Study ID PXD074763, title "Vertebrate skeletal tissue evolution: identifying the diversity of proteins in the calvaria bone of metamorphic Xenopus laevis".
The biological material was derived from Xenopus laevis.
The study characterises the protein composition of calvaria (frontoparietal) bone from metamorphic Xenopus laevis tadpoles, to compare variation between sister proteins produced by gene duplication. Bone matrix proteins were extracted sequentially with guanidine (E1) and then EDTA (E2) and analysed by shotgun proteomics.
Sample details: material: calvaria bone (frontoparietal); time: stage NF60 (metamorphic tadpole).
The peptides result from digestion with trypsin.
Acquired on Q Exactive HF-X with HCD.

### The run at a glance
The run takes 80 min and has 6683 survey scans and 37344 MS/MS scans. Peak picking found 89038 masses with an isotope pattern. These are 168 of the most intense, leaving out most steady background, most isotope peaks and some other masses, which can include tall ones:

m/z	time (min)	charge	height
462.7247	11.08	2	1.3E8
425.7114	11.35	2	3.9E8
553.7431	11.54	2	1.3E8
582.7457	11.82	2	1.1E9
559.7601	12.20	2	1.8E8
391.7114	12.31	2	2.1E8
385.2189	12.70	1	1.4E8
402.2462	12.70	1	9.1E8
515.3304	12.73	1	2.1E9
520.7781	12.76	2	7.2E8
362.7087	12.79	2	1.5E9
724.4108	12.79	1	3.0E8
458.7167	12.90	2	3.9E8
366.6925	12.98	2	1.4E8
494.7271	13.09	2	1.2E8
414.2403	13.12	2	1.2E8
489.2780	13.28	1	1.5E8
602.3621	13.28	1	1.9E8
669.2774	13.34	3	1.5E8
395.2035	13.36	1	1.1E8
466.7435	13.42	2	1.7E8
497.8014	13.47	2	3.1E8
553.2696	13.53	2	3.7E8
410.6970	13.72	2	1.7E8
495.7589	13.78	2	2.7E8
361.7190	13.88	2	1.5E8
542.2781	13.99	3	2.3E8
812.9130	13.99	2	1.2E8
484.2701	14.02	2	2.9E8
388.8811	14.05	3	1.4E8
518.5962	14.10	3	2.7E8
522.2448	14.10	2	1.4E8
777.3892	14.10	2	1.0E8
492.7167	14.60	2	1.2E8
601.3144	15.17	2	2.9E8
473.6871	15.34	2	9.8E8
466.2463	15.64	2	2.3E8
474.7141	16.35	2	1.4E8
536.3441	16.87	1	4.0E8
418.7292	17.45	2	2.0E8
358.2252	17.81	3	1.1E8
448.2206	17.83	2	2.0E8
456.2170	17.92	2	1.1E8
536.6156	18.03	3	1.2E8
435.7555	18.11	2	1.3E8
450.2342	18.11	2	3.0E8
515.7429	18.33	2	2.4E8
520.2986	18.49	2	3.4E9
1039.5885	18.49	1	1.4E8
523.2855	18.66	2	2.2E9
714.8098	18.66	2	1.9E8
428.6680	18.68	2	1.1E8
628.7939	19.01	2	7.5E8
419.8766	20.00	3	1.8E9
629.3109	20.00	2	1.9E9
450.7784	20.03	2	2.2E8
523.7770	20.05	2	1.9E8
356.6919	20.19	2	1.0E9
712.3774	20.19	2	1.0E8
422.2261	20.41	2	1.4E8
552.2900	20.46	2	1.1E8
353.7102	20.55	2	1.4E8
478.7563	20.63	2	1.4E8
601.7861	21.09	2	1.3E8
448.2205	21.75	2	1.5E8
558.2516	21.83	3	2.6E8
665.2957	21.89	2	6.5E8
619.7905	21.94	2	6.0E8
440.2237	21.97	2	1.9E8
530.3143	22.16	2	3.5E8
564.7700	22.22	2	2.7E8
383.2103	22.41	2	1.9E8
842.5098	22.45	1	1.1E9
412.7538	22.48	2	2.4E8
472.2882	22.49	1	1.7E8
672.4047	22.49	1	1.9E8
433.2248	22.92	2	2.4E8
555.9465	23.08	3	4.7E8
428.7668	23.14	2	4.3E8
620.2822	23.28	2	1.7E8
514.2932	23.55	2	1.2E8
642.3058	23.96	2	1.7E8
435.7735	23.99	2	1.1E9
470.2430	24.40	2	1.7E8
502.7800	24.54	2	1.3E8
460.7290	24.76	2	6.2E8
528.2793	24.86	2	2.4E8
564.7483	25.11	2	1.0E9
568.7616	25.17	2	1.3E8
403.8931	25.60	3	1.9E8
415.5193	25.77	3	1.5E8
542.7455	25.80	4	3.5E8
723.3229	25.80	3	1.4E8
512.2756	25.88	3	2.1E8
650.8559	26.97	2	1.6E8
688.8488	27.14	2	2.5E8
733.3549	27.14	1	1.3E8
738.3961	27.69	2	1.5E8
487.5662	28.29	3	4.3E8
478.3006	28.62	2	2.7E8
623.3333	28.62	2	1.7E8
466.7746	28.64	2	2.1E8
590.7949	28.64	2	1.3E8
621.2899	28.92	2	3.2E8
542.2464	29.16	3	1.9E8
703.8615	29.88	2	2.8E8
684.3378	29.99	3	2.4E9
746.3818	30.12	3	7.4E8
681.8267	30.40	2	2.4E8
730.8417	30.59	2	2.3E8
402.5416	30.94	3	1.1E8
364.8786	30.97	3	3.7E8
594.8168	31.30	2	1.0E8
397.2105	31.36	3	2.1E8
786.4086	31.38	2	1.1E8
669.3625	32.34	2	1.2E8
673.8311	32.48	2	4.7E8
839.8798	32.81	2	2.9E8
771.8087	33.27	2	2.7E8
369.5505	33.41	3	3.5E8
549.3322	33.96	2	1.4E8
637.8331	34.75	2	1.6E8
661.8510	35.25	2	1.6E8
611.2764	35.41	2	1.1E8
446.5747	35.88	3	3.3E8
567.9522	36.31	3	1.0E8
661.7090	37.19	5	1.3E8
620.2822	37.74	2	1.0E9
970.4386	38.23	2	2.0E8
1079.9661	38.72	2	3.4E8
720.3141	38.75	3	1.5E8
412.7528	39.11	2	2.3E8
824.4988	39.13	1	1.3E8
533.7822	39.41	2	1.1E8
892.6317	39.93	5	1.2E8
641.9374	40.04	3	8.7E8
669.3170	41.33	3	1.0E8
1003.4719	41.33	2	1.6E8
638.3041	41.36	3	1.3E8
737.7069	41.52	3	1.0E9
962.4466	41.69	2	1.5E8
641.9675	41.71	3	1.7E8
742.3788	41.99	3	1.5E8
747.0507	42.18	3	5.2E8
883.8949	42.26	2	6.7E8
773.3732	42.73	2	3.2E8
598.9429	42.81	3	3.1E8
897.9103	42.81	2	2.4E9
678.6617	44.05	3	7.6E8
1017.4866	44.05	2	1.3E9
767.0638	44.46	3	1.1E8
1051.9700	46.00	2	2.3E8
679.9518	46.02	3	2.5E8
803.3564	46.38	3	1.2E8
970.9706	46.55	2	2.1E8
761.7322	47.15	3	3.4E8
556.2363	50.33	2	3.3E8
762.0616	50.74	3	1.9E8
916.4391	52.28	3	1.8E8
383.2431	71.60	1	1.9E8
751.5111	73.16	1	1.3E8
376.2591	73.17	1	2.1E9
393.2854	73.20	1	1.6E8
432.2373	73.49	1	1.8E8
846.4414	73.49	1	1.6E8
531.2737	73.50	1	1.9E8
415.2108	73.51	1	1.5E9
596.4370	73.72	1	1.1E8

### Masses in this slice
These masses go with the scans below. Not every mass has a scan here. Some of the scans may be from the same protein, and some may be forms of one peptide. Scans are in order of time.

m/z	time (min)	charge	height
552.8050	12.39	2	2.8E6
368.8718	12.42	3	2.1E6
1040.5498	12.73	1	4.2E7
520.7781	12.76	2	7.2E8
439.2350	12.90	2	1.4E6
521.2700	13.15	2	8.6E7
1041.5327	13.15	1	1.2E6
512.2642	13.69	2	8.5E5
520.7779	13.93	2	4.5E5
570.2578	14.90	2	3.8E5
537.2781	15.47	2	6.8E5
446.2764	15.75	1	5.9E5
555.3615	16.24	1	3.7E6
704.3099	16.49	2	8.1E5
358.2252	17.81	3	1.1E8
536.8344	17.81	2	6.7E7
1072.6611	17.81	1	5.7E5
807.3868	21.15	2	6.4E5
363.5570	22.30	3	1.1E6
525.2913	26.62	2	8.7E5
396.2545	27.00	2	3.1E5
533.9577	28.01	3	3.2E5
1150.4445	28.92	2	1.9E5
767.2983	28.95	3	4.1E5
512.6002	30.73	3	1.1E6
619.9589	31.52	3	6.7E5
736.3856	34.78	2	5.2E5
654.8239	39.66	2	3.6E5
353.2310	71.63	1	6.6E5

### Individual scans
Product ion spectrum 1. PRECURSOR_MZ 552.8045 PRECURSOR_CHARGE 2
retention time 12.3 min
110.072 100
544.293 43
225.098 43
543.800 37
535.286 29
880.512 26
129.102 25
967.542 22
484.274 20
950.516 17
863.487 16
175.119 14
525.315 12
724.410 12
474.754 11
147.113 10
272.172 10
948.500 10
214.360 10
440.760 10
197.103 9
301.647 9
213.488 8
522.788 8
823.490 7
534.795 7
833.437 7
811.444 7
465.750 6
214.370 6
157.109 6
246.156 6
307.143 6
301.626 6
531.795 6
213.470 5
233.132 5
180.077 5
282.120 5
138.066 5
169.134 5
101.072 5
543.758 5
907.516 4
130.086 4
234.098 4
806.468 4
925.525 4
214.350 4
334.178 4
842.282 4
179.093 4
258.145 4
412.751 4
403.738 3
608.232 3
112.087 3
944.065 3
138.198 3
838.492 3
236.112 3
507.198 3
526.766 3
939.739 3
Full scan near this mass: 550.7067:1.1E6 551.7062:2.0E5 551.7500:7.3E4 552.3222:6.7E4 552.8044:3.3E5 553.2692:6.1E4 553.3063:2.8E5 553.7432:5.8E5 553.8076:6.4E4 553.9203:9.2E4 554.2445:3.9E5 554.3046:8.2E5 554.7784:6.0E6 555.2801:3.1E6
Potential peptides:
* HSGPNALRPR (secure, 98%)
From: Alpha-2-HS-glycoprotein L homeolog precursor (MGC116429, Q4KLF4)
Annotation:
175.12 → y_1+
272.17 → y_2+
823.49 → y_7+
880.51 → y_8+
440.76 → y_8++
967.54 → y_9+
484.27 → y_9++
225.10 → b_2+
282.12 → b_3+
833.44 → b_8+
465.75 → b_9++
157.11 → y_1-H2O+
806.47 → y_7-NH3+
403.74 → y_7-NH3++
863.49 → y_8-NH3+
950.52 → y_9-NH3+
197.10 → a_2+
543.80 → precursor-H2O++
544.29 → precursor-NH3++
110.07 → imm. H
112.09 → imm. R-NH3

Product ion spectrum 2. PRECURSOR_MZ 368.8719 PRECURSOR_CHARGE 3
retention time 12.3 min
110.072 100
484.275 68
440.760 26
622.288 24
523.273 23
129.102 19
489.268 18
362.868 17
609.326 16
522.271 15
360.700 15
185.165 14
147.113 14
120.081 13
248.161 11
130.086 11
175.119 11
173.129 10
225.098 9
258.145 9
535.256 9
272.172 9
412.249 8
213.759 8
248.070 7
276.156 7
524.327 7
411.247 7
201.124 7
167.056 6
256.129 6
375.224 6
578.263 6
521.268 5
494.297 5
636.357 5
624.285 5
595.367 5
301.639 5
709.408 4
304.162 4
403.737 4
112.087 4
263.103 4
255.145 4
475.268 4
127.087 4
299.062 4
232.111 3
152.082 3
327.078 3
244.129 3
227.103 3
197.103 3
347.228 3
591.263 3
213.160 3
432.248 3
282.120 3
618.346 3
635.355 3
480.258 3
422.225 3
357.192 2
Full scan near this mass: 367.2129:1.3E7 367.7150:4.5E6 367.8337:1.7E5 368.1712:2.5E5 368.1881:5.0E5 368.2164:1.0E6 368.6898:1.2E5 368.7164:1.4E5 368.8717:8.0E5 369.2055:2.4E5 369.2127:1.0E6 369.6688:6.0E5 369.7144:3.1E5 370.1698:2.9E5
Same neutral mass as scan 1, at another charge and at about the same time. The peaks in common include scan 1's b_2+, b_3+, y_1+, y_2+, y_8++ and y_9++.
Potential peptides:
* HSGPNALRPR (secure, 99%)
From: Alpha-2-HS-glycoprotein L homeolog precursor (MGC116429, Q4KLF4)
Annotation:
175.12 → y_1+
272.17 → y_2+
412.25 → y_7++
440.76 → y_8++
484.28 → y_9++
225.10 → b_2+
282.12 → b_3+
255.15 → y_2-NH3+
411.25 → y_3-NH3+
524.33 → y_4-NH3+
595.37 → y_5-NH3+
709.41 → y_6-NH3+
403.74 → y_7-NH3++
432.25 → y_8-NH3++
475.27 → y_9-H2O++
197.10 → a_2+
362.87 → precursor-H2O+++
110.07 → imm. H
112.09 → imm. R-NH3

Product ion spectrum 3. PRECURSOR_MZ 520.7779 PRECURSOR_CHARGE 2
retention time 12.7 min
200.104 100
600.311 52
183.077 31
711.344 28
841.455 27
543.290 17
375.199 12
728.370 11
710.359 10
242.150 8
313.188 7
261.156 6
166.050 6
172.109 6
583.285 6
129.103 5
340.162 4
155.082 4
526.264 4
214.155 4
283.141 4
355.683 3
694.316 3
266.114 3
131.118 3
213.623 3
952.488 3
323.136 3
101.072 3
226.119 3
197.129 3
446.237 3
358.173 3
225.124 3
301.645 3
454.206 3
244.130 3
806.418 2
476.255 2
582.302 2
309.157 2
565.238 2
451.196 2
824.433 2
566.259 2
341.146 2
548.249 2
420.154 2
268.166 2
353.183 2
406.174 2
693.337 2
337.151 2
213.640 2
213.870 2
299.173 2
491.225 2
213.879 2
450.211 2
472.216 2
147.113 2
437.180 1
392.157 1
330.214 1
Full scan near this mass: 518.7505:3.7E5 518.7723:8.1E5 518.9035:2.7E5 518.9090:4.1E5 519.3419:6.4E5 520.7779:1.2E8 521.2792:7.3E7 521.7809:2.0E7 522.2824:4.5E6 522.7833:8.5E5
Potential peptides:
* AQIQGPANNK (secure, 99%)
From: Alpha-2-HS-glycoprotein L homeolog precursor (MGC116429, Q4KLF4)
Annotation:
147.11 → y_1+
261.16 → y_2+
375.20 → y_3+
446.24 → y_4+
543.29 → y_5+
600.31 → y_6+
728.37 → y_7+
841.46 → y_8+
200.10 → b_2+
313.19 → b_3+
129.10 → y_1-H2O+
244.13 → y_2-NH3+
358.17 → y_3-NH3+
526.26 → y_5-NH3+
583.29 → y_6-NH3+
711.34 → y_7-NH3+
824.43 → y_8-NH3+
952.49 → y_9-NH3+
183.08 → b_2-NH3+
172.11 → a_2+
155.08 → int. GP
214.16 → int. QI-CO
226.12 → int. GPA
242.15 → int. QI
283.14 → int. QGP
299.17 → int. IQG
340.16 → int. GPAN
101.07 → imm. Q

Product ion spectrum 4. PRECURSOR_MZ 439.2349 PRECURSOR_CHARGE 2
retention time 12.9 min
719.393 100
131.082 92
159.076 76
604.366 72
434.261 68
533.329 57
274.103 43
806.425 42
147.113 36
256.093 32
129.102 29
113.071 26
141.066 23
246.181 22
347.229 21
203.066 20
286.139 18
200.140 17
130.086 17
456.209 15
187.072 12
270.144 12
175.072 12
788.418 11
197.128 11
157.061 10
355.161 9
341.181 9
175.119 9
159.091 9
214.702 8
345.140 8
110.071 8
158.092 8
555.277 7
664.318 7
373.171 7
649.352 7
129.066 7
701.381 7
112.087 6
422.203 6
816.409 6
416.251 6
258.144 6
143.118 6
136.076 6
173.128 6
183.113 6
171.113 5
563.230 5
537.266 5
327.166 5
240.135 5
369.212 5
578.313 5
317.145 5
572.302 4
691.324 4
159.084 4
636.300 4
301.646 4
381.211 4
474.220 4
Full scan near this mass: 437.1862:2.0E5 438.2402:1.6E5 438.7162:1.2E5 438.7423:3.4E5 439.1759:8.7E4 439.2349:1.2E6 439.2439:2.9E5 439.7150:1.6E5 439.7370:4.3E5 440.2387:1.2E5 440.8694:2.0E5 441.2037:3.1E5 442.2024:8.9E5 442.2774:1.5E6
Potential peptides:
* ASDAVSTVK (secure, 99%)
From: Uncharacterized protein (XELAEV_18035464mg, A0A974HC42)
Annotation:
147.11 → y_1+
246.18 → y_2+
347.23 → y_3+
434.26 → y_4+
533.33 → y_5+
604.37 → y_6+
719.39 → y_7+
806.43 → y_8+
159.08 → b_2+
274.10 → b_3+
345.14 → b_4+
129.10 → y_1-H2O+
130.09 → y_1-NH3+
416.25 → y_4-H2O+
701.38 → y_7-H2O+
788.42 → y_8-H2O+
141.07 → b_2-H2O+
256.09 → b_3-H2O+
131.08 → a_2+
317.15 → a_4+
143.12 → int. AV-CO
171.11 → int. AV
175.07 → int. SD-CO
187.07 → int. DA
203.07 → int. SD
240.14 → int. AVS-H2O
258.14 → int. AVS
286.14 → int. DAV
373.17 → int. SDAV

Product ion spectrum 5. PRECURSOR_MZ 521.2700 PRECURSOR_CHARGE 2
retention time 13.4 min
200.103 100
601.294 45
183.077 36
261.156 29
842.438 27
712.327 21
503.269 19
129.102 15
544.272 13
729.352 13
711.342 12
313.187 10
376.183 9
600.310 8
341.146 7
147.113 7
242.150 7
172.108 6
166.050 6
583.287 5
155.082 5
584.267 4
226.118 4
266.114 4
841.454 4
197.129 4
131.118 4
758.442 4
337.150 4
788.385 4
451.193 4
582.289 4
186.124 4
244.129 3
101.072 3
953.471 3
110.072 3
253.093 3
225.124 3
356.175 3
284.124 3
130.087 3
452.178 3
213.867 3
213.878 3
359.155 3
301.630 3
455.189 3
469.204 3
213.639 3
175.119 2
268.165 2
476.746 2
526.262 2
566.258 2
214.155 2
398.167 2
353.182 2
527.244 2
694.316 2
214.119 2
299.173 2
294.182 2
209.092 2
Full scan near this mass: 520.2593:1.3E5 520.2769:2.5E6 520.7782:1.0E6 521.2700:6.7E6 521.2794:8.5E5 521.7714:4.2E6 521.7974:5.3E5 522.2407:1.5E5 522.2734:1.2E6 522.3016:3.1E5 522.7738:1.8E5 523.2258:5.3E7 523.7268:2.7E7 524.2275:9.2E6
Compared with scan 3, the neutral mass is about 0.98 Da heavier. The peaks in common include that scan's b_2+, b_3+, y_1+ and y_2+. Shifted by that mass: scan 3's y_3+ to 376.18, y_5+ to 544.27, y_6+ to 601.29, y_7+ to 729.35, y_8+ to 842.44.
Potential peptides:
* AQIQGPAN(deam)NK (probable, 95%)
From: Alpha-2-HS-glycoprotein L homeolog precursor (MGC116429, Q4KLF4)
Annotation:
147.11 → y_1+
261.16 → y_2+
376.18 → y_3+
544.27 → y_5+
601.29 → y_6+
729.35 → y_7+
842.44 → y_8+
200.10 → b_2+
313.19 → b_3+
129.10 → y_1-H2O+
130.09 → y_1-NH3+
244.13 → y_2-NH3+
359.16 → y_3-NH3+
527.24 → y_5-NH3+
584.27 → y_6-NH3+
712.33 → y_7-NH3+
953.47 → y_9-NH3+
183.08 → b_2-NH3+
172.11 → a_2+
155.08 → int. GP
214.16 → int. QI-CO
226.12 → int. GPA
242.15 → int. QI
284.12 → int. PAN(deam)
299.17 → int. IQG
341.15 → int. GPAN(deam)
398.17 → int. PAN(deam)N
101.07 → imm. Q

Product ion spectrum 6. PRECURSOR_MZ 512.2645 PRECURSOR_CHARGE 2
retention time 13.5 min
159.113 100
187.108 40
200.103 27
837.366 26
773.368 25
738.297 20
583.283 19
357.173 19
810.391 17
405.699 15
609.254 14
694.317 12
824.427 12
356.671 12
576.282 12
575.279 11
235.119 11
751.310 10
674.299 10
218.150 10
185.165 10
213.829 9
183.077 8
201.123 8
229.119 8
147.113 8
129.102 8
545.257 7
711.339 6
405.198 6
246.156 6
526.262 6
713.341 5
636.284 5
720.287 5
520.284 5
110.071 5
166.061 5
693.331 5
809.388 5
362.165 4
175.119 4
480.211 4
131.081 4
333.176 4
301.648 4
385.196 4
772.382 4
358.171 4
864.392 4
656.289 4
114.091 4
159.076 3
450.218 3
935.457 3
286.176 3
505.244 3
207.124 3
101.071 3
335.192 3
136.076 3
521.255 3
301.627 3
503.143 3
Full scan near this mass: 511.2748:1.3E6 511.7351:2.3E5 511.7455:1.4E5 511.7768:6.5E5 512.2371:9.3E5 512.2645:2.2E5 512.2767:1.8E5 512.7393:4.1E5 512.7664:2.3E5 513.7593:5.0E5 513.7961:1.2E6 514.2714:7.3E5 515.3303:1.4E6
Potential peptides:
* AQIQGPAN(-nh3)NK (outside chance, 35%)
* AQIQGPANN(-nh3)K (outside chance, 35%)
Localization is not certain.
From: Alpha-2-HS-glycoprotein L homeolog precursor (MGC116429, Q4KLF4), if the peptide is right
Annotation, taking the likeliest candidate:
147.11 → y_1+
358.17 → y_3+
526.26 → y_5+
583.28 → y_6+
711.34 → y_7+
824.43 → y_8+
200.10 → b_2+
129.10 → y_1-H2O+
694.32 → y_7-NH3+
935.46 → y_9-NH3+
183.08 → b_2-NH3+
101.07 → imm. Q

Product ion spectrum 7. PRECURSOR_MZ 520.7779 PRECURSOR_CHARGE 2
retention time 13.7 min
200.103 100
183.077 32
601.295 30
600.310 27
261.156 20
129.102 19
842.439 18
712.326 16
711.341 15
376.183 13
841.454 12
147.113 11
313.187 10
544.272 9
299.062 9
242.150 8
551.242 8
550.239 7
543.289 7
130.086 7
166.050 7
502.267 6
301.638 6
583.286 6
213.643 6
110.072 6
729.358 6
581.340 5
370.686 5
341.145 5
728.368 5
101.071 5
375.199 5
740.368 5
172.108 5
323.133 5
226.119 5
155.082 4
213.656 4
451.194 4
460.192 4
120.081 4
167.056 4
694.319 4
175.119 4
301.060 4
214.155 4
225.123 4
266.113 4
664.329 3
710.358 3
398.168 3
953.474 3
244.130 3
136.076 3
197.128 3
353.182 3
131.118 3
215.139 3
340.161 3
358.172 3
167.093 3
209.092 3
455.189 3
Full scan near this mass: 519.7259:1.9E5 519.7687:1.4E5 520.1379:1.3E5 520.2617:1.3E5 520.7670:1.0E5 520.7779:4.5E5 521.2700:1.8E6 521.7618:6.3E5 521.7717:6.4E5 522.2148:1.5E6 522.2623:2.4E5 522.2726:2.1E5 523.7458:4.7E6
The same precursor as scan 3. The peaks in common include that scan's b_3+, y_1+, y_2+, y_3+, y_5+, y_6+, y_7+ and y_8+.
Potential peptides:
* AQIQGPANNK (secure, 99%)
From: Alpha-2-HS-glycoprotein L homeolog precursor (MGC116429, Q4KLF4)
Annotation:
147.11 → y_1+
261.16 → y_2+
375.20 → y_3+
543.29 → y_5+
600.31 → y_6+
728.37 → y_7+
841.45 → y_8+
200.10 → b_2+
313.19 → b_3+
129.10 → y_1-H2O+
130.09 → y_1-NH3+
244.13 → y_2-NH3+
358.17 → y_3-NH3+
583.29 → y_6-NH3+
711.34 → y_7-NH3+
183.08 → b_2-NH3+
172.11 → a_2+
155.08 → int. GP
214.16 → int. QI-CO
226.12 → int. GPA
242.15 → int. QI
340.16 → int. GPAN
101.07 → imm. Q

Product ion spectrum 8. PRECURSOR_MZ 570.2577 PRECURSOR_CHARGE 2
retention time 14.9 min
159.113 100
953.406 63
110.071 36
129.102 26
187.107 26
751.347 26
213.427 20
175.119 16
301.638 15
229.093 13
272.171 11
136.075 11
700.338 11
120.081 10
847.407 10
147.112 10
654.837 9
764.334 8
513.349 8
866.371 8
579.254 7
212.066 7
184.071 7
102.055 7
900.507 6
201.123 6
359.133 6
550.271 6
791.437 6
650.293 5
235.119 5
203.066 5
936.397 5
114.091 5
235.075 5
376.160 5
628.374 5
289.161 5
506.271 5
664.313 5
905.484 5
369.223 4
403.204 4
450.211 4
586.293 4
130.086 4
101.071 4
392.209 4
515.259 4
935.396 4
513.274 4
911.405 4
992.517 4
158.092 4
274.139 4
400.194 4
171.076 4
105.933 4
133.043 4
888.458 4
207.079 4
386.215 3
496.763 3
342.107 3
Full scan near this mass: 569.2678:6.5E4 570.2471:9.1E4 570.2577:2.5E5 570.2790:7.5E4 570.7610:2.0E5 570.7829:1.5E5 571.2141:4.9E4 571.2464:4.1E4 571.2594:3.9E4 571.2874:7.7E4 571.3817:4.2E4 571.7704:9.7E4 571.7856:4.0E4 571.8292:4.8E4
Potential peptides:
* SVSDSNFNNR (secure, 99%)
From: Glypican-4 (gpc4.S, A0A1L8F395)
Annotation:
175.12 → y_1+
289.16 → y_2+
403.20 → y_3+
550.27 → y_4+
664.31 → y_5+
751.35 → y_6+
866.37 → y_7+
953.41 → y_8+
187.11 → b_2+
274.14 → b_3+
158.09 → y_1-NH3+
935.40 → y_8-H2O+
159.11 → a_2+
203.07 → int. SD
229.09 → int. NN
376.16 → int. NFN
120.08 → imm. F
Probably co-isolated: M(ox)SNYDIKPR, charge 2, m/z 570.28; its peaks: b_2+ 235.08, y_2+ 272.17, y_4+ 513.35, y_5+ 628.37, y_6+ 791.44, y_7+ 905.48, y_8+ 992.52

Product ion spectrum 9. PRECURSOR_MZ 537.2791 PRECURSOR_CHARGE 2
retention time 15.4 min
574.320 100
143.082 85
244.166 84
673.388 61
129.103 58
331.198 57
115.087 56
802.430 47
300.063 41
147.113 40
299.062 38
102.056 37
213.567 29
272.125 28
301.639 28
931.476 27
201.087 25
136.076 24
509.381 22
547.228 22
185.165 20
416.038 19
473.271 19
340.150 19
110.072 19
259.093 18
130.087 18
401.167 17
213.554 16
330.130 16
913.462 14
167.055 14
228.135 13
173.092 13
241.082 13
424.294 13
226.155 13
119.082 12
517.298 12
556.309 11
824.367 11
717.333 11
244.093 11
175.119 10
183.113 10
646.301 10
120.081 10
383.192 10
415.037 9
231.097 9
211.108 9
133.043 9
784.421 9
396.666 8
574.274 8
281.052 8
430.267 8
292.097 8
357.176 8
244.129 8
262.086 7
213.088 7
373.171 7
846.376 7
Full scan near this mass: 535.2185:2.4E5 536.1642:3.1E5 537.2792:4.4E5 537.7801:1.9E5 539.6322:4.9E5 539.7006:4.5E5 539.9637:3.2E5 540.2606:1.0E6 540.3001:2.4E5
Potential peptides:
* AAEEVGSVSPK (secure, 99%)
From: LOC100158340 protein (lsp1.S, Q08B62)
Annotation:
147.11 → y_1+
244.17 → y_2+
331.20 → y_3+
430.27 → y_4+
517.30 → y_5+
574.32 → y_6+
673.39 → y_7+
802.43 → y_8+
931.48 → y_9+
143.08 → b_2+
272.13 → b_3+
401.17 → b_4+
129.10 → y_1-H2O+
130.09 → y_1-NH3+
226.16 → y_2-H2O+
556.31 → y_6-H2O+
784.42 → y_8-H2O+
913.46 → y_9-H2O+
115.09 → a_2+
244.13 → a_3+
373.17 → a_4+
173.09 → int. AE-CO
201.09 → int. AE
231.10 → int. EE-CO
241.08 → int. EE-H2O
259.09 → int. EE
330.13 → int. AEE
102.06 → imm. E

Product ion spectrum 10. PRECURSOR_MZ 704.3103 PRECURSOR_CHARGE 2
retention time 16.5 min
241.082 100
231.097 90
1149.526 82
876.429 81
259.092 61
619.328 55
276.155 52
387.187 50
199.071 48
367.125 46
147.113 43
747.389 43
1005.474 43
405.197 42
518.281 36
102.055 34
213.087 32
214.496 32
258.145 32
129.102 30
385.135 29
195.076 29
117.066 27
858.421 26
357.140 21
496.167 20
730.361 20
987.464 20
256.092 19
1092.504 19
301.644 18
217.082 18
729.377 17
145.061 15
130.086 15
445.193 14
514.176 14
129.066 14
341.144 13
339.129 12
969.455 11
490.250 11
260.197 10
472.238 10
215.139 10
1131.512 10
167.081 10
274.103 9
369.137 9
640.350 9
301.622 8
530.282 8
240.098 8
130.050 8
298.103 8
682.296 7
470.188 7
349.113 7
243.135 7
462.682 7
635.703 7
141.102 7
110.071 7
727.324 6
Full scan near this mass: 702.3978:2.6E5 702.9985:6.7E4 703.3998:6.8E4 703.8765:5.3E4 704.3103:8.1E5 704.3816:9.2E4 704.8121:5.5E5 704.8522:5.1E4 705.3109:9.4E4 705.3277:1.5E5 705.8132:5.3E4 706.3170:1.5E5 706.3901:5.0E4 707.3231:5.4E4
Potential peptides:
* EEGSEEQTLEEK (secure, 99%)
From: LOC100158340 protein (lsp1.S, Q08B62)
Annotation:
147.11 → y_1+
276.16 → y_2+
405.20 → y_3+
518.28 → y_4+
619.33 → y_5+
747.39 → y_6+
876.43 → y_7+
1005.47 → y_8+
1092.50 → y_9+
1149.53 → y_10+
259.09 → b_2+
129.10 → y_1-H2O+
130.09 → y_1-NH3+
258.15 → y_2-H2O+
387.19 → y_3-H2O+
729.38 → y_6-H2O+
730.36 → y_6-NH3+
858.42 → y_7-H2O+
987.46 → y_8-H2O+
1131.51 → y_10-H2O+
241.08 → b_2-H2O+
298.10 → b_3-H2O+
385.14 → b_4-H2O+
514.18 → b_5-H2O+
102.06 → a_1+
231.10 → a_2+
117.07 → int. GS-CO
145.06 → int. GS
199.07 → int. SE-H2O
215.14 → int. TL
217.08 → int. SE
243.14 → int. LE
256.09 → int. EGS-H2O
274.10 → int. EGS
472.24 → int. EQTL

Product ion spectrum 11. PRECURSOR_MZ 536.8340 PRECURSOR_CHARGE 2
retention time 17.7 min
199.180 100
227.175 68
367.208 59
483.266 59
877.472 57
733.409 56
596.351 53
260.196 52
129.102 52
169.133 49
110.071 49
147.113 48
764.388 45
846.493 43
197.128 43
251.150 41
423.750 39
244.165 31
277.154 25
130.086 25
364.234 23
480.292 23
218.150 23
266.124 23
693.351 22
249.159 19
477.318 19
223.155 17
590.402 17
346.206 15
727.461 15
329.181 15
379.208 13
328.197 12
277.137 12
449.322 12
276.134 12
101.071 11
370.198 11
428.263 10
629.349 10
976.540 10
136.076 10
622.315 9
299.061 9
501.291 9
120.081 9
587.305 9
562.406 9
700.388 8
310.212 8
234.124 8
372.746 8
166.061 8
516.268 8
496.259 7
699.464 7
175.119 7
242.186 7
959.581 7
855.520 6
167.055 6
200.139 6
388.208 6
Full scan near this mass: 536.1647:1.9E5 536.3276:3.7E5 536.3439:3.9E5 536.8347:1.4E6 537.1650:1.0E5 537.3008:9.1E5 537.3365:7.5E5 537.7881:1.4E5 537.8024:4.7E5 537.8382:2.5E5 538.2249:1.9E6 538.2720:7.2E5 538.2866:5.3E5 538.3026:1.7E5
Potential peptides:
* LLLHLHQAK (secure, 99%)
From: Alpha-2-HS-glycoprotein L homeolog precursor (MGC116429, Q4KLF4)
Annotation:
147.11 → y_1+
218.15 → y_2+
346.21 → y_3+
483.27 → y_4+
596.35 → y_5+
733.41 → y_6+
367.21 → y_6++
846.49 → y_7+
423.75 → y_7++
959.58 → y_8+
480.29 → y_8++
227.18 → b_2+
477.32 → b_4+
590.40 → b_5+
727.46 → b_6+
364.23 → b_6++
855.52 → b_7+
428.26 → b_7++
129.10 → y_1-H2O+
130.09 → y_1-NH3+
200.14 → y_2-H2O+
328.20 → y_3-H2O+
329.18 → y_3-NH3+
199.18 → a_2+
449.32 → a_4+
562.41 → a_5+
699.46 → a_6+
223.16 → int. LH-CO
251.15 → int. LH
266.12 → int. HQ
379.21 → int. LHQ
388.21 → int. HLH
501.29 → int. LHLH
516.27 → int. HLHQ
101.07 → imm. Q
110.07 → imm. H

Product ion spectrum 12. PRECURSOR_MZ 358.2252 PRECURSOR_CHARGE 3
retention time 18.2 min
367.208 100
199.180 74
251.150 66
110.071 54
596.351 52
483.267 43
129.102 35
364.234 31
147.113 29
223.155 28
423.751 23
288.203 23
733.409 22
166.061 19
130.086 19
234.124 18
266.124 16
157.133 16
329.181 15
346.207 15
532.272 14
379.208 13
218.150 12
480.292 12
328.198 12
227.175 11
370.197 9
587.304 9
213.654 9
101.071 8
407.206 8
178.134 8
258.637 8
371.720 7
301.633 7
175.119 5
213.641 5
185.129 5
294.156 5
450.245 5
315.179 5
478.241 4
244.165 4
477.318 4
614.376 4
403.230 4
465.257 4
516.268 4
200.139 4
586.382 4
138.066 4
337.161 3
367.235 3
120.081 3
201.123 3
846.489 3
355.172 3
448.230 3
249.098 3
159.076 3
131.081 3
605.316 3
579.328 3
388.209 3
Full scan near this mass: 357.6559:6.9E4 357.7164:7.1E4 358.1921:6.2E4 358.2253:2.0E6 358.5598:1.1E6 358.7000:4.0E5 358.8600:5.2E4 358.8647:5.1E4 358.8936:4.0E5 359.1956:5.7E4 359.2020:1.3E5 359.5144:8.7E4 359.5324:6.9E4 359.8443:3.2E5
Same neutral mass as scan 11, at another charge. Shared peaks include that scan's y_3+, y_4+, y_5+, y_6+, y_6++, y_7+, y_7++ and y_8++.
Potential peptides:
* LLLHLHQAK (secure, 99%)
From: Alpha-2-HS-glycoprotein L homeolog precursor (MGC116429, Q4KLF4)
Annotation:
147.11 → y_1+
218.15 → y_2+
346.21 → y_3+
483.27 → y_4+
596.35 → y_5+
733.41 → y_6+
367.21 → y_6++
846.49 → y_7+
423.75 → y_7++
480.29 → y_8++
227.18 → b_2+
477.32 → b_4+
364.23 → b_6++
129.10 → y_1-H2O+
130.09 → y_1-NH3+
200.14 → y_2-H2O+
201.12 → y_2-NH3+
328.20 → y_3-H2O+
329.18 → y_3-NH3+
465.26 → y_4-H2O+
579.33 → y_5-NH3+
199.18 → a_2+
223.16 → int. LH-CO
251.15 → int. LH
266.12 → int. HQ
337.16 → int. HQA
379.21 → int. LHQ
388.21 → int. HLH
450.25 → int. LHQA
516.27 → int. HLHQ
101.07 → imm. Q
110.07 → imm. H

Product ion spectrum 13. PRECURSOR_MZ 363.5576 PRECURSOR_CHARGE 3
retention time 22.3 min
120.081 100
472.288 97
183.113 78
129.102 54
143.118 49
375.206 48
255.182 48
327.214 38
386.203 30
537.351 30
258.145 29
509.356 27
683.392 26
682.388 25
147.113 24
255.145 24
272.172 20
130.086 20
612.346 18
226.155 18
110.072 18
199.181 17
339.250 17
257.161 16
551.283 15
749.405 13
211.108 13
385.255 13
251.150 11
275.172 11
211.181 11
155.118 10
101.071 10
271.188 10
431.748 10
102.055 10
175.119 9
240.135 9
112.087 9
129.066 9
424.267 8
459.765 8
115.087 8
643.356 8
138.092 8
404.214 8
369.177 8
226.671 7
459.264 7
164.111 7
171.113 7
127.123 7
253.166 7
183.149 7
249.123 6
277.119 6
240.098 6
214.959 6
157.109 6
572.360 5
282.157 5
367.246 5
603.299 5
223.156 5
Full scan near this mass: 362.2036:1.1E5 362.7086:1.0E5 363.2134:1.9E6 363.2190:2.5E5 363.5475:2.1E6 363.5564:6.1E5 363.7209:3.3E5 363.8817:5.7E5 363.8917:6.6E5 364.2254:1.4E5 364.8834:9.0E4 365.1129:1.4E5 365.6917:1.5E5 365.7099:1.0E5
Potential peptides:
* LLLHLH(ox)QAK (outside chance, 25%)
* LLLHLH(ox)AQK (outside chance, 10%)
The peaks leave doubt about the order of one residue pair.
From: Alpha-2-HS-glycoprotein L homeolog precursor (MGC116429, Q4KLF4), if the peptide is right
Annotation, taking the likeliest candidate:
147.11 → y_1+
612.35 → y_5+
749.41 → y_6+
375.21 → y_6++
431.75 → y_7++
129.10 → y_1-H2O+
130.09 → y_1-NH3+
199.18 → a_2+
101.07 → imm. Q
110.07 → imm. H

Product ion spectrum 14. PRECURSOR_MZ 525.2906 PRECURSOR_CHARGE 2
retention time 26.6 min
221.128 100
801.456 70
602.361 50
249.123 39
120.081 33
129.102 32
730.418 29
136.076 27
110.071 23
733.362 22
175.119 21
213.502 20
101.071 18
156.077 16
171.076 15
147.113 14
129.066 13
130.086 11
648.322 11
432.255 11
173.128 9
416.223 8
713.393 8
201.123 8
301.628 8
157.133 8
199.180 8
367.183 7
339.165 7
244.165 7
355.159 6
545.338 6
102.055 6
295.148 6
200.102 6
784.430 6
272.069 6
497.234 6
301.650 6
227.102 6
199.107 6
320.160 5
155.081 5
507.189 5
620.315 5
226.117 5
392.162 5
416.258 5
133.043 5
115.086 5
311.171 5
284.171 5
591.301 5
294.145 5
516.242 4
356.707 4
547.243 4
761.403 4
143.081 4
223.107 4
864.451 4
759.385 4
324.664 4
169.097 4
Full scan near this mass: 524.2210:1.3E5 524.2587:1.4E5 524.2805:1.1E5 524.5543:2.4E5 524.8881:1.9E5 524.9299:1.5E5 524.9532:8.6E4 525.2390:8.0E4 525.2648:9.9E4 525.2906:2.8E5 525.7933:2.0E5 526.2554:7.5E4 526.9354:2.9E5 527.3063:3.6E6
Potential peptides:
* TFAQGLSVAR (secure, 99%)
From: Glypican-4 (gpc4.S, A0A1L8F395)
Annotation:
175.12 → y_1+
432.26 → y_4+
545.34 → y_5+
602.36 → y_6+
730.42 → y_7+
801.46 → y_8+
249.12 → b_2+
320.16 → b_3+
713.39 → y_7-NH3+
356.71 → y_7-H2O++
784.43 → y_8-NH3+
221.13 → a_2+
173.13 → int. LS-CO
200.10 → int. AQ
201.12 → int. LS
101.07 → imm. Q
120.08 → imm. F

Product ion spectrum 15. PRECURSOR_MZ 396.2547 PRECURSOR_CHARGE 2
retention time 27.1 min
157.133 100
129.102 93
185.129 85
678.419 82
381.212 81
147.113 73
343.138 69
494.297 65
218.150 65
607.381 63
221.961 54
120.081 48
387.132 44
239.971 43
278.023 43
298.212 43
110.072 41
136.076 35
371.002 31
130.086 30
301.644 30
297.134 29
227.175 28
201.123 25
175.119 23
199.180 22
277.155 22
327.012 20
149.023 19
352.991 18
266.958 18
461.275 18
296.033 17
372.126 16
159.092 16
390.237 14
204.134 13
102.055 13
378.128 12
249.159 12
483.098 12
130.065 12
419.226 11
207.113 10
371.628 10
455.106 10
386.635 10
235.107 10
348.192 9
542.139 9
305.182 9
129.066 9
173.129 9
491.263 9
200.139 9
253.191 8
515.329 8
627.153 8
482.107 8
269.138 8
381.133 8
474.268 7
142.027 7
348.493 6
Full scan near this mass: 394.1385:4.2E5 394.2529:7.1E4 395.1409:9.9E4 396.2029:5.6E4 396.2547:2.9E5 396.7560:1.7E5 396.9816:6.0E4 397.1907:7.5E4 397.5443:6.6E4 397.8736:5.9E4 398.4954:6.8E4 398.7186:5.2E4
Potential peptides:
* LAIYLAK (uncertain, 40%)
* IAILYAK (outside chance, 20%)
* IALIYAK (outside chance, 20%)
* IIAIYAK (outside chance, 5%)
Annotation, taking the likeliest candidate:
147.11 → y_1+
218.15 → y_2+
494.30 → y_4+
607.38 → y_5+
678.42 → y_6+
185.13 → b_2+
298.21 → b_3+
461.28 → b_4+
129.10 → y_1-H2O+
130.09 → y_1-NH3+
200.14 → y_2-H2O+
201.12 → y_2-NH3+
157.13 → a_2+
348.19 → int. AIY
390.24 → int. IYL
136.08 → imm. Y

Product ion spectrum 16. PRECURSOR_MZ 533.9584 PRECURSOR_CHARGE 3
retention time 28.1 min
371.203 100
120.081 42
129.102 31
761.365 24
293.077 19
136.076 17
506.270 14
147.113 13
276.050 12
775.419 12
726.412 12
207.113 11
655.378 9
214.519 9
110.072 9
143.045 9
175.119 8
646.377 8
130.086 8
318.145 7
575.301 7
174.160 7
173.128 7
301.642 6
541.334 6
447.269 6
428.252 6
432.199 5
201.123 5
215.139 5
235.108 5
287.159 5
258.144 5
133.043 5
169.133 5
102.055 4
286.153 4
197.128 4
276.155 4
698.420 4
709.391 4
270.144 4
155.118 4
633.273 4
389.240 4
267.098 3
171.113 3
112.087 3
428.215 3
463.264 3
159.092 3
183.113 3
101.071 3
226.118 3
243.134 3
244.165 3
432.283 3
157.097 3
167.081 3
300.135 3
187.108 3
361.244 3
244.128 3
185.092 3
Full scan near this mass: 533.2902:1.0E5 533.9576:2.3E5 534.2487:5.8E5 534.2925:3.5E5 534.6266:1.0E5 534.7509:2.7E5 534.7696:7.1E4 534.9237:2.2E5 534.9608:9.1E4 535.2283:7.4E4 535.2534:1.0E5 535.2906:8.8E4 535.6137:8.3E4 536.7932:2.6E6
Potential peptides:
* KVEAINALGEGELEK (secure, 99%)
From: MGC78939 protein (st13.S, Q6DEC8)
Annotation:
147.11 → y_1+
276.16 → y_2+
389.24 → y_3+
575.30 → y_5+
761.37 → y_7+
428.25 → b_4+
541.33 → b_5+
655.38 → b_6+
726.41 → b_7+
129.10 → y_1-H2O+
130.09 → y_1-NH3+
258.14 → y_2-H2O+
709.39 → b_7-NH3+
698.42 → a_7+
102.06 → imm. E

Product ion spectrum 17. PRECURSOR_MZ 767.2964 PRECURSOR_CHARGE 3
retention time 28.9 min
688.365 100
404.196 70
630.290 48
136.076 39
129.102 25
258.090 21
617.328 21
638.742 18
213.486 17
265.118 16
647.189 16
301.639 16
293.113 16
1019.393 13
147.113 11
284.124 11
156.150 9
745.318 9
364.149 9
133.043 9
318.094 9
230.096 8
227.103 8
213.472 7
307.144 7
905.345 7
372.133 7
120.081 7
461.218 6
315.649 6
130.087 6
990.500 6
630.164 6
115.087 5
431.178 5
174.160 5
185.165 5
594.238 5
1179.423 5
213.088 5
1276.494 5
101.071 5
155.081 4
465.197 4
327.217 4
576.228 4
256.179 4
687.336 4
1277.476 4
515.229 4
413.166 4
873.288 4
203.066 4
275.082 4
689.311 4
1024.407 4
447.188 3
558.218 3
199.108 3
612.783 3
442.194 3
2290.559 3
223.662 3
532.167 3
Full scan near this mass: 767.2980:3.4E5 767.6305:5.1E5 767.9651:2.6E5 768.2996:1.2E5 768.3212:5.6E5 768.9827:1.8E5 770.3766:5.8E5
Potential peptides:
* YEATELSDDPC(cam)NC(cam)DPEPC(cam)K (secure, 99%)
From: LOC100158340 protein (lsp1.S, Q08B62)
Annotation:
147.11 → y_1+
307.14 → y_2+
404.20 → y_3+
630.29 → y_5+
315.65 → y_5++
745.32 → y_6+
905.35 → y_7+
1019.39 → y_8+
1179.42 → y_9+
638.74 → y_10++
293.11 → b_2+
364.15 → b_3+
465.20 → b_4+
594.24 → b_5+
1024.41 → b_9+
129.10 → y_1-H2O+
130.09 → y_1-NH3+
515.23 → y_4-H2O+
447.19 → b_4-H2O+
576.23 → b_5-H2O+
689.31 → b_6-H2O+
265.12 → a_2+
199.11 → int. PE-CO
203.07 → int. SD
213.09 → int. DP
227.10 → int. PE
230.10 → int. PC(cam)-CO
258.09 → int. PC(cam)
275.08 → int. C(cam)N
318.09 → int. SDD
372.13 → int. PC(cam)N
431.18 → int. EATE
532.17 → int. PC(cam)NC(cam)
647.19 → int. PC(cam)NC(cam)D
133.04 → imm. C(cam)
136.08 → imm. Y

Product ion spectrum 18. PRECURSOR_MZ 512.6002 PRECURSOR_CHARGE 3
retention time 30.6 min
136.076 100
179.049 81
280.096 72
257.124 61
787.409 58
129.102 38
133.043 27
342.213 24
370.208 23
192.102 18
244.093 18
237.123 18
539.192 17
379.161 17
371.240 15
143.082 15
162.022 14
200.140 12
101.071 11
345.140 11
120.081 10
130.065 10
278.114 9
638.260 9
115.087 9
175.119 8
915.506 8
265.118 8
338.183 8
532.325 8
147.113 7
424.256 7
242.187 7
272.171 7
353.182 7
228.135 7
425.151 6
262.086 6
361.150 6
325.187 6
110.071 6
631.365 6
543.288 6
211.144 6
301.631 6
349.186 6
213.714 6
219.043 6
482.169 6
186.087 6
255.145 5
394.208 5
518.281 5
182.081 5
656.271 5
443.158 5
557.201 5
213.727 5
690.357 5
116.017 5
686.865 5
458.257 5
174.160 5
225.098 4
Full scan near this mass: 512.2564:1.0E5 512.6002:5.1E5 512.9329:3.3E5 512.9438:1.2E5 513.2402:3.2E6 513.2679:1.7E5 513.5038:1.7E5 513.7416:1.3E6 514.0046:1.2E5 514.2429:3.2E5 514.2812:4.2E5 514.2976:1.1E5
Potential peptides:
* YTDQLKPFGDVPR (secure, 99%)
From: Glypican-4 (gpc4.S, A0A1L8F395)
Annotation:
175.12 → y_1+
272.17 → y_2+
371.24 → y_3+
543.29 → y_5+
690.36 → y_6+
787.41 → y_7+
394.21 → y_7++
915.51 → y_8+
458.26 → y_8++
686.87 → y_12++
265.12 → b_2+
255.15 → y_2-NH3+
237.12 → a_2+
345.14 → int. TDQ
101.07 → imm. Q
120.08 → imm. F
136.08 → imm. Y

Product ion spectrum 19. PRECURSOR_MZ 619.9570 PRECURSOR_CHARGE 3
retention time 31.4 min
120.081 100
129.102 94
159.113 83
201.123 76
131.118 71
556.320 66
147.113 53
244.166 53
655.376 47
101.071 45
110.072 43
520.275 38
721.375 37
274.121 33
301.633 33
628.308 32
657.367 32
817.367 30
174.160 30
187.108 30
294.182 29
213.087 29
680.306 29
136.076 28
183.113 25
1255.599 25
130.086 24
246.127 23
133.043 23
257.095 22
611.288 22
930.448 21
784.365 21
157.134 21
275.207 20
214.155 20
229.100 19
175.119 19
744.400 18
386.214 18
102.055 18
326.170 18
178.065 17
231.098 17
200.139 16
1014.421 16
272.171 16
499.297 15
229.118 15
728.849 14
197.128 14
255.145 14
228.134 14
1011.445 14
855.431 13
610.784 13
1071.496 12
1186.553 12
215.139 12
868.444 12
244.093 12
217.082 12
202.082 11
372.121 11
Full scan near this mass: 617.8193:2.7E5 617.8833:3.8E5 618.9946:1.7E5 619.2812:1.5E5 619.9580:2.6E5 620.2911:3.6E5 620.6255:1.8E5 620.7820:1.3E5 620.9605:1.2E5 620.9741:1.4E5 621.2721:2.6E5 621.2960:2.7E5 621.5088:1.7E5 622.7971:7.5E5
Potential peptides:
* LC(cam)QSNPDILHC(cam)PEFK (secure, 99%)
From: MGC78939 protein (st13.S, Q6DEC8)
Annotation:
147.11 → y_1+
294.18 → y_2+
520.28 → y_4+
680.31 → y_5+
817.37 → y_6+
930.45 → y_7+
1255.60 → y_10+
628.31 → y_10++
728.85 → y_12++
274.12 → b_2+
129.10 → y_1-H2O+
130.09 → y_1-NH3+
784.37 → y_13-NH3++
246.13 → a_2+
326.17 → int. PDI
101.07 → imm. Q
102.06 → imm. E
110.07 → imm. H
120.08 → imm. F
133.04 → imm. C(cam)
Probably co-isolated: DLQEHFEDTSTGINPR, charge 3, m/z 620.29; its peaks: y_1+ 175.12, b_2+ 229.12, y_2+ 272.17, y_3+ 386.21, y_4+ 499.30, y_5+ 556.32, y_6+ 657.37, y_7+ 744.40

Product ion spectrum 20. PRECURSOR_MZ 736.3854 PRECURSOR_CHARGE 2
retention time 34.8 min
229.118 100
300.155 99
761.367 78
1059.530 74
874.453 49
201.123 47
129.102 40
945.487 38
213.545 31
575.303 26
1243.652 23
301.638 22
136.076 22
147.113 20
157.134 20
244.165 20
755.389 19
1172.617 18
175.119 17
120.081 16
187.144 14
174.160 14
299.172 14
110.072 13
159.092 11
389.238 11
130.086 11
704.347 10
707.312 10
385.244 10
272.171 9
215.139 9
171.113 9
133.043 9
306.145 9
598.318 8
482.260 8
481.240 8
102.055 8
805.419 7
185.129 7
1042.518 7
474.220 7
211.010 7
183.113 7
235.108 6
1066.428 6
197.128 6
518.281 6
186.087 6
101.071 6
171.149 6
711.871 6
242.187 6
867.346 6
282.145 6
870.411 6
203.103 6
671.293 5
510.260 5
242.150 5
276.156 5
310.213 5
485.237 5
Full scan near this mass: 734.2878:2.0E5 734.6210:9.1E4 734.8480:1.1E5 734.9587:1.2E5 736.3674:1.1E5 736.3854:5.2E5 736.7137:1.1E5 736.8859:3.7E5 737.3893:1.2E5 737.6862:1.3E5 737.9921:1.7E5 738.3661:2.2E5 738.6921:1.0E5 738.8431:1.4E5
Relative to scan 16, this peptide measures about 128.10 Da lighter. The peaks in common include scan 16's y_1+, y_2+, y_3+, y_5+ and y_7+. Moved by the same mass: scan 16's b_4+ to 300.16 (b_3+ here), b_7+ to 598.32 (b_6+ here).
Potential peptides:
* VEAINALGEGELEK (secure, 99%)
From: MGC78939 protein (st13.S, Q6DEC8)
Annotation:
147.11 → y_1+
276.16 → y_2+
389.24 → y_3+
518.28 → y_4+
575.30 → y_5+
704.35 → y_6+
761.37 → y_7+
874.45 → y_8+
945.49 → y_9+
1059.53 → y_10+
1172.62 → y_11+
1243.65 → y_12+
229.12 → b_2+
300.16 → b_3+
598.32 → b_6+
129.10 → y_1-H2O+
130.09 → y_1-NH3+
282.15 → b_3-H2O+
510.26 → b_5-NH3+
201.12 → a_2+
157.13 → int. AI-CO
171.11 → int. LG
185.13 → int. AI
186.09 → int. NA
242.15 → int. ALG
299.17 → int. AIN
102.06 → imm. E

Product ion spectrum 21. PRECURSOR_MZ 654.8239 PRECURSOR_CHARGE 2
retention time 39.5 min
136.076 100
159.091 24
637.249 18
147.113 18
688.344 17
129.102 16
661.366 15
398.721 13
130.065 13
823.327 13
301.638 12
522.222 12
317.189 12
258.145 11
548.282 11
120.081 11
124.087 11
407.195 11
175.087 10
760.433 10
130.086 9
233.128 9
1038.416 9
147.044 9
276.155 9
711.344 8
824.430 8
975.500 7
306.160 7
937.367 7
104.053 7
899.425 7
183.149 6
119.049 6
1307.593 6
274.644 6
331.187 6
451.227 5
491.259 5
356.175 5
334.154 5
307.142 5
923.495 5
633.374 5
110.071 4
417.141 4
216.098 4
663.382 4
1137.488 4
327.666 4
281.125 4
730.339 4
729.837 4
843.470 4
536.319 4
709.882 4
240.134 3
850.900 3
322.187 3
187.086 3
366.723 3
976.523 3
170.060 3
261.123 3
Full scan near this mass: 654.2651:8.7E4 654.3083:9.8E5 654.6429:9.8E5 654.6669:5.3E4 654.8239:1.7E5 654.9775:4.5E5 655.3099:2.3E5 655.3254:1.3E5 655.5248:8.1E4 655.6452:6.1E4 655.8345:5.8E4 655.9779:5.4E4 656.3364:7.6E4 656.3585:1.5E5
Potential peptides:
* FWSSLPGNIC(cam)K (favoured, 65%)
From: Glypican-4 (gpc4.S, A0A1L8F395), if the peptide is right
Annotation:
147.11 → y_1+
307.14 → y_2+
688.34 → y_6+
975.50 → y_9+
334.15 → b_2+
129.10 → y_1-H2O+
130.09 → y_1-NH3+
306.16 → a_2+
120.08 → imm. F
159.09 → imm. W

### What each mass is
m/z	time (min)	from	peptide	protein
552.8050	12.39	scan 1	HSGPNALRPR	Alpha-2-HS-glycoprotein L homeolog precursor (Q4KLF4)
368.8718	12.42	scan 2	HSGPNALRPR	Alpha-2-HS-glycoprotein L homeolog precursor (Q4KLF4)
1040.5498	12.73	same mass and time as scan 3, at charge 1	AQIQGPANNK	Alpha-2-HS-glycoprotein L homeolog precursor (Q4KLF4)
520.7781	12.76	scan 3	AQIQGPANNK	Alpha-2-HS-glycoprotein L homeolog precursor (Q4KLF4)
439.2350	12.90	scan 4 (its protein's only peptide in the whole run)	ASDAVSTVK	Uncharacterized protein (A0A974HC42) (rests on one peptide)
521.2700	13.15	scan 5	AQIQGPAN(deam)NK	Alpha-2-HS-glycoprotein L homeolog precursor (Q4KLF4)
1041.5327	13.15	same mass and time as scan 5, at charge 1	AQIQGPAN(deam)NK	Alpha-2-HS-glycoprotein L homeolog precursor (Q4KLF4)
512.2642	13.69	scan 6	AQIQGPAN(-nh3)NK (only a guess)	Alpha-2-HS-glycoprotein L homeolog precursor (Q4KLF4), if the peptide is right
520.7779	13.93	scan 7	AQIQGPANNK	Alpha-2-HS-glycoprotein L homeolog precursor (Q4KLF4)
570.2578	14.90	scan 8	SVSDSNFNNR	gpc4.S
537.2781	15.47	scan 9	AAEEVGSVSPK	lsp1.S
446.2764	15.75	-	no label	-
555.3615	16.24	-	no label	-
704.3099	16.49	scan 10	EEGSEEQTLEEK	lsp1.S
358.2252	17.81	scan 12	LLLHLHQAK	Alpha-2-HS-glycoprotein L homeolog precursor (Q4KLF4)
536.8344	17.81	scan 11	LLLHLHQAK	Alpha-2-HS-glycoprotein L homeolog precursor (Q4KLF4)
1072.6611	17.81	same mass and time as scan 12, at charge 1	LLLHLHQAK	Alpha-2-HS-glycoprotein L homeolog precursor (Q4KLF4)
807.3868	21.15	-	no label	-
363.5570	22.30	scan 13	LLLHLH(ox)QAK (only a guess)	Alpha-2-HS-glycoprotein L homeolog precursor (Q4KLF4), if the peptide is right
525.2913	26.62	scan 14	TFAQGLSVAR	gpc4.S
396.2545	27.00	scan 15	LAIYLAK (only a guess)	-
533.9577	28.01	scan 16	KVEAINALGEGELEK	st13.S
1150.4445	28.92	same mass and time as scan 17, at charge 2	YEATELSDDPC(cam)NC(cam)DPEPC(cam)K	lsp1.S
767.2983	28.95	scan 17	YEATELSDDPC(cam)NC(cam)DPEPC(cam)K	lsp1.S
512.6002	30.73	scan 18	YTDQLKPFGDVPR	gpc4.S
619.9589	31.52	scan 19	LC(cam)QSNPDILHC(cam)PEFK	st13.S
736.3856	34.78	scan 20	VEAINALGEGELEK	st13.S
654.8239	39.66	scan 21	FWSSLPGNIC(cam)K (uncertain)	gpc4.S, if the peptide is right
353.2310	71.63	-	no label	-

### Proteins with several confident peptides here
- Scans 1, 2, 3, 5, 7, 11 and 12: 3 peptides of Alpha-2-HS-glycoprotein L homeolog precursor (MGC116429, Q4KLF4). These scans cover residues 184-193, 300-308 and 319-328 of its 336 residues. Scans 6 and 13 may belong here too.
- Scans 8, 14 and 18: 3 peptides of Glypican-4 (gpc4.S, A0A1L8F395). These scans cover residues 193-205, 220-229 and 355-364 of its 549 residues. Scan 21 may belong here too.
- Scans 9, 10 and 17: 3 peptides of LOC100158340 protein (lsp1.S, Q08B62). These scans cover residues 10-21, 121-131 and 156-174 of its 436 residues.
- Scans 16, 19 and 20: 3 peptides of MGC78939 protein (st13.S, Q6DEC8). These scans cover residues 15-29 and 116-130 of its 379 residues.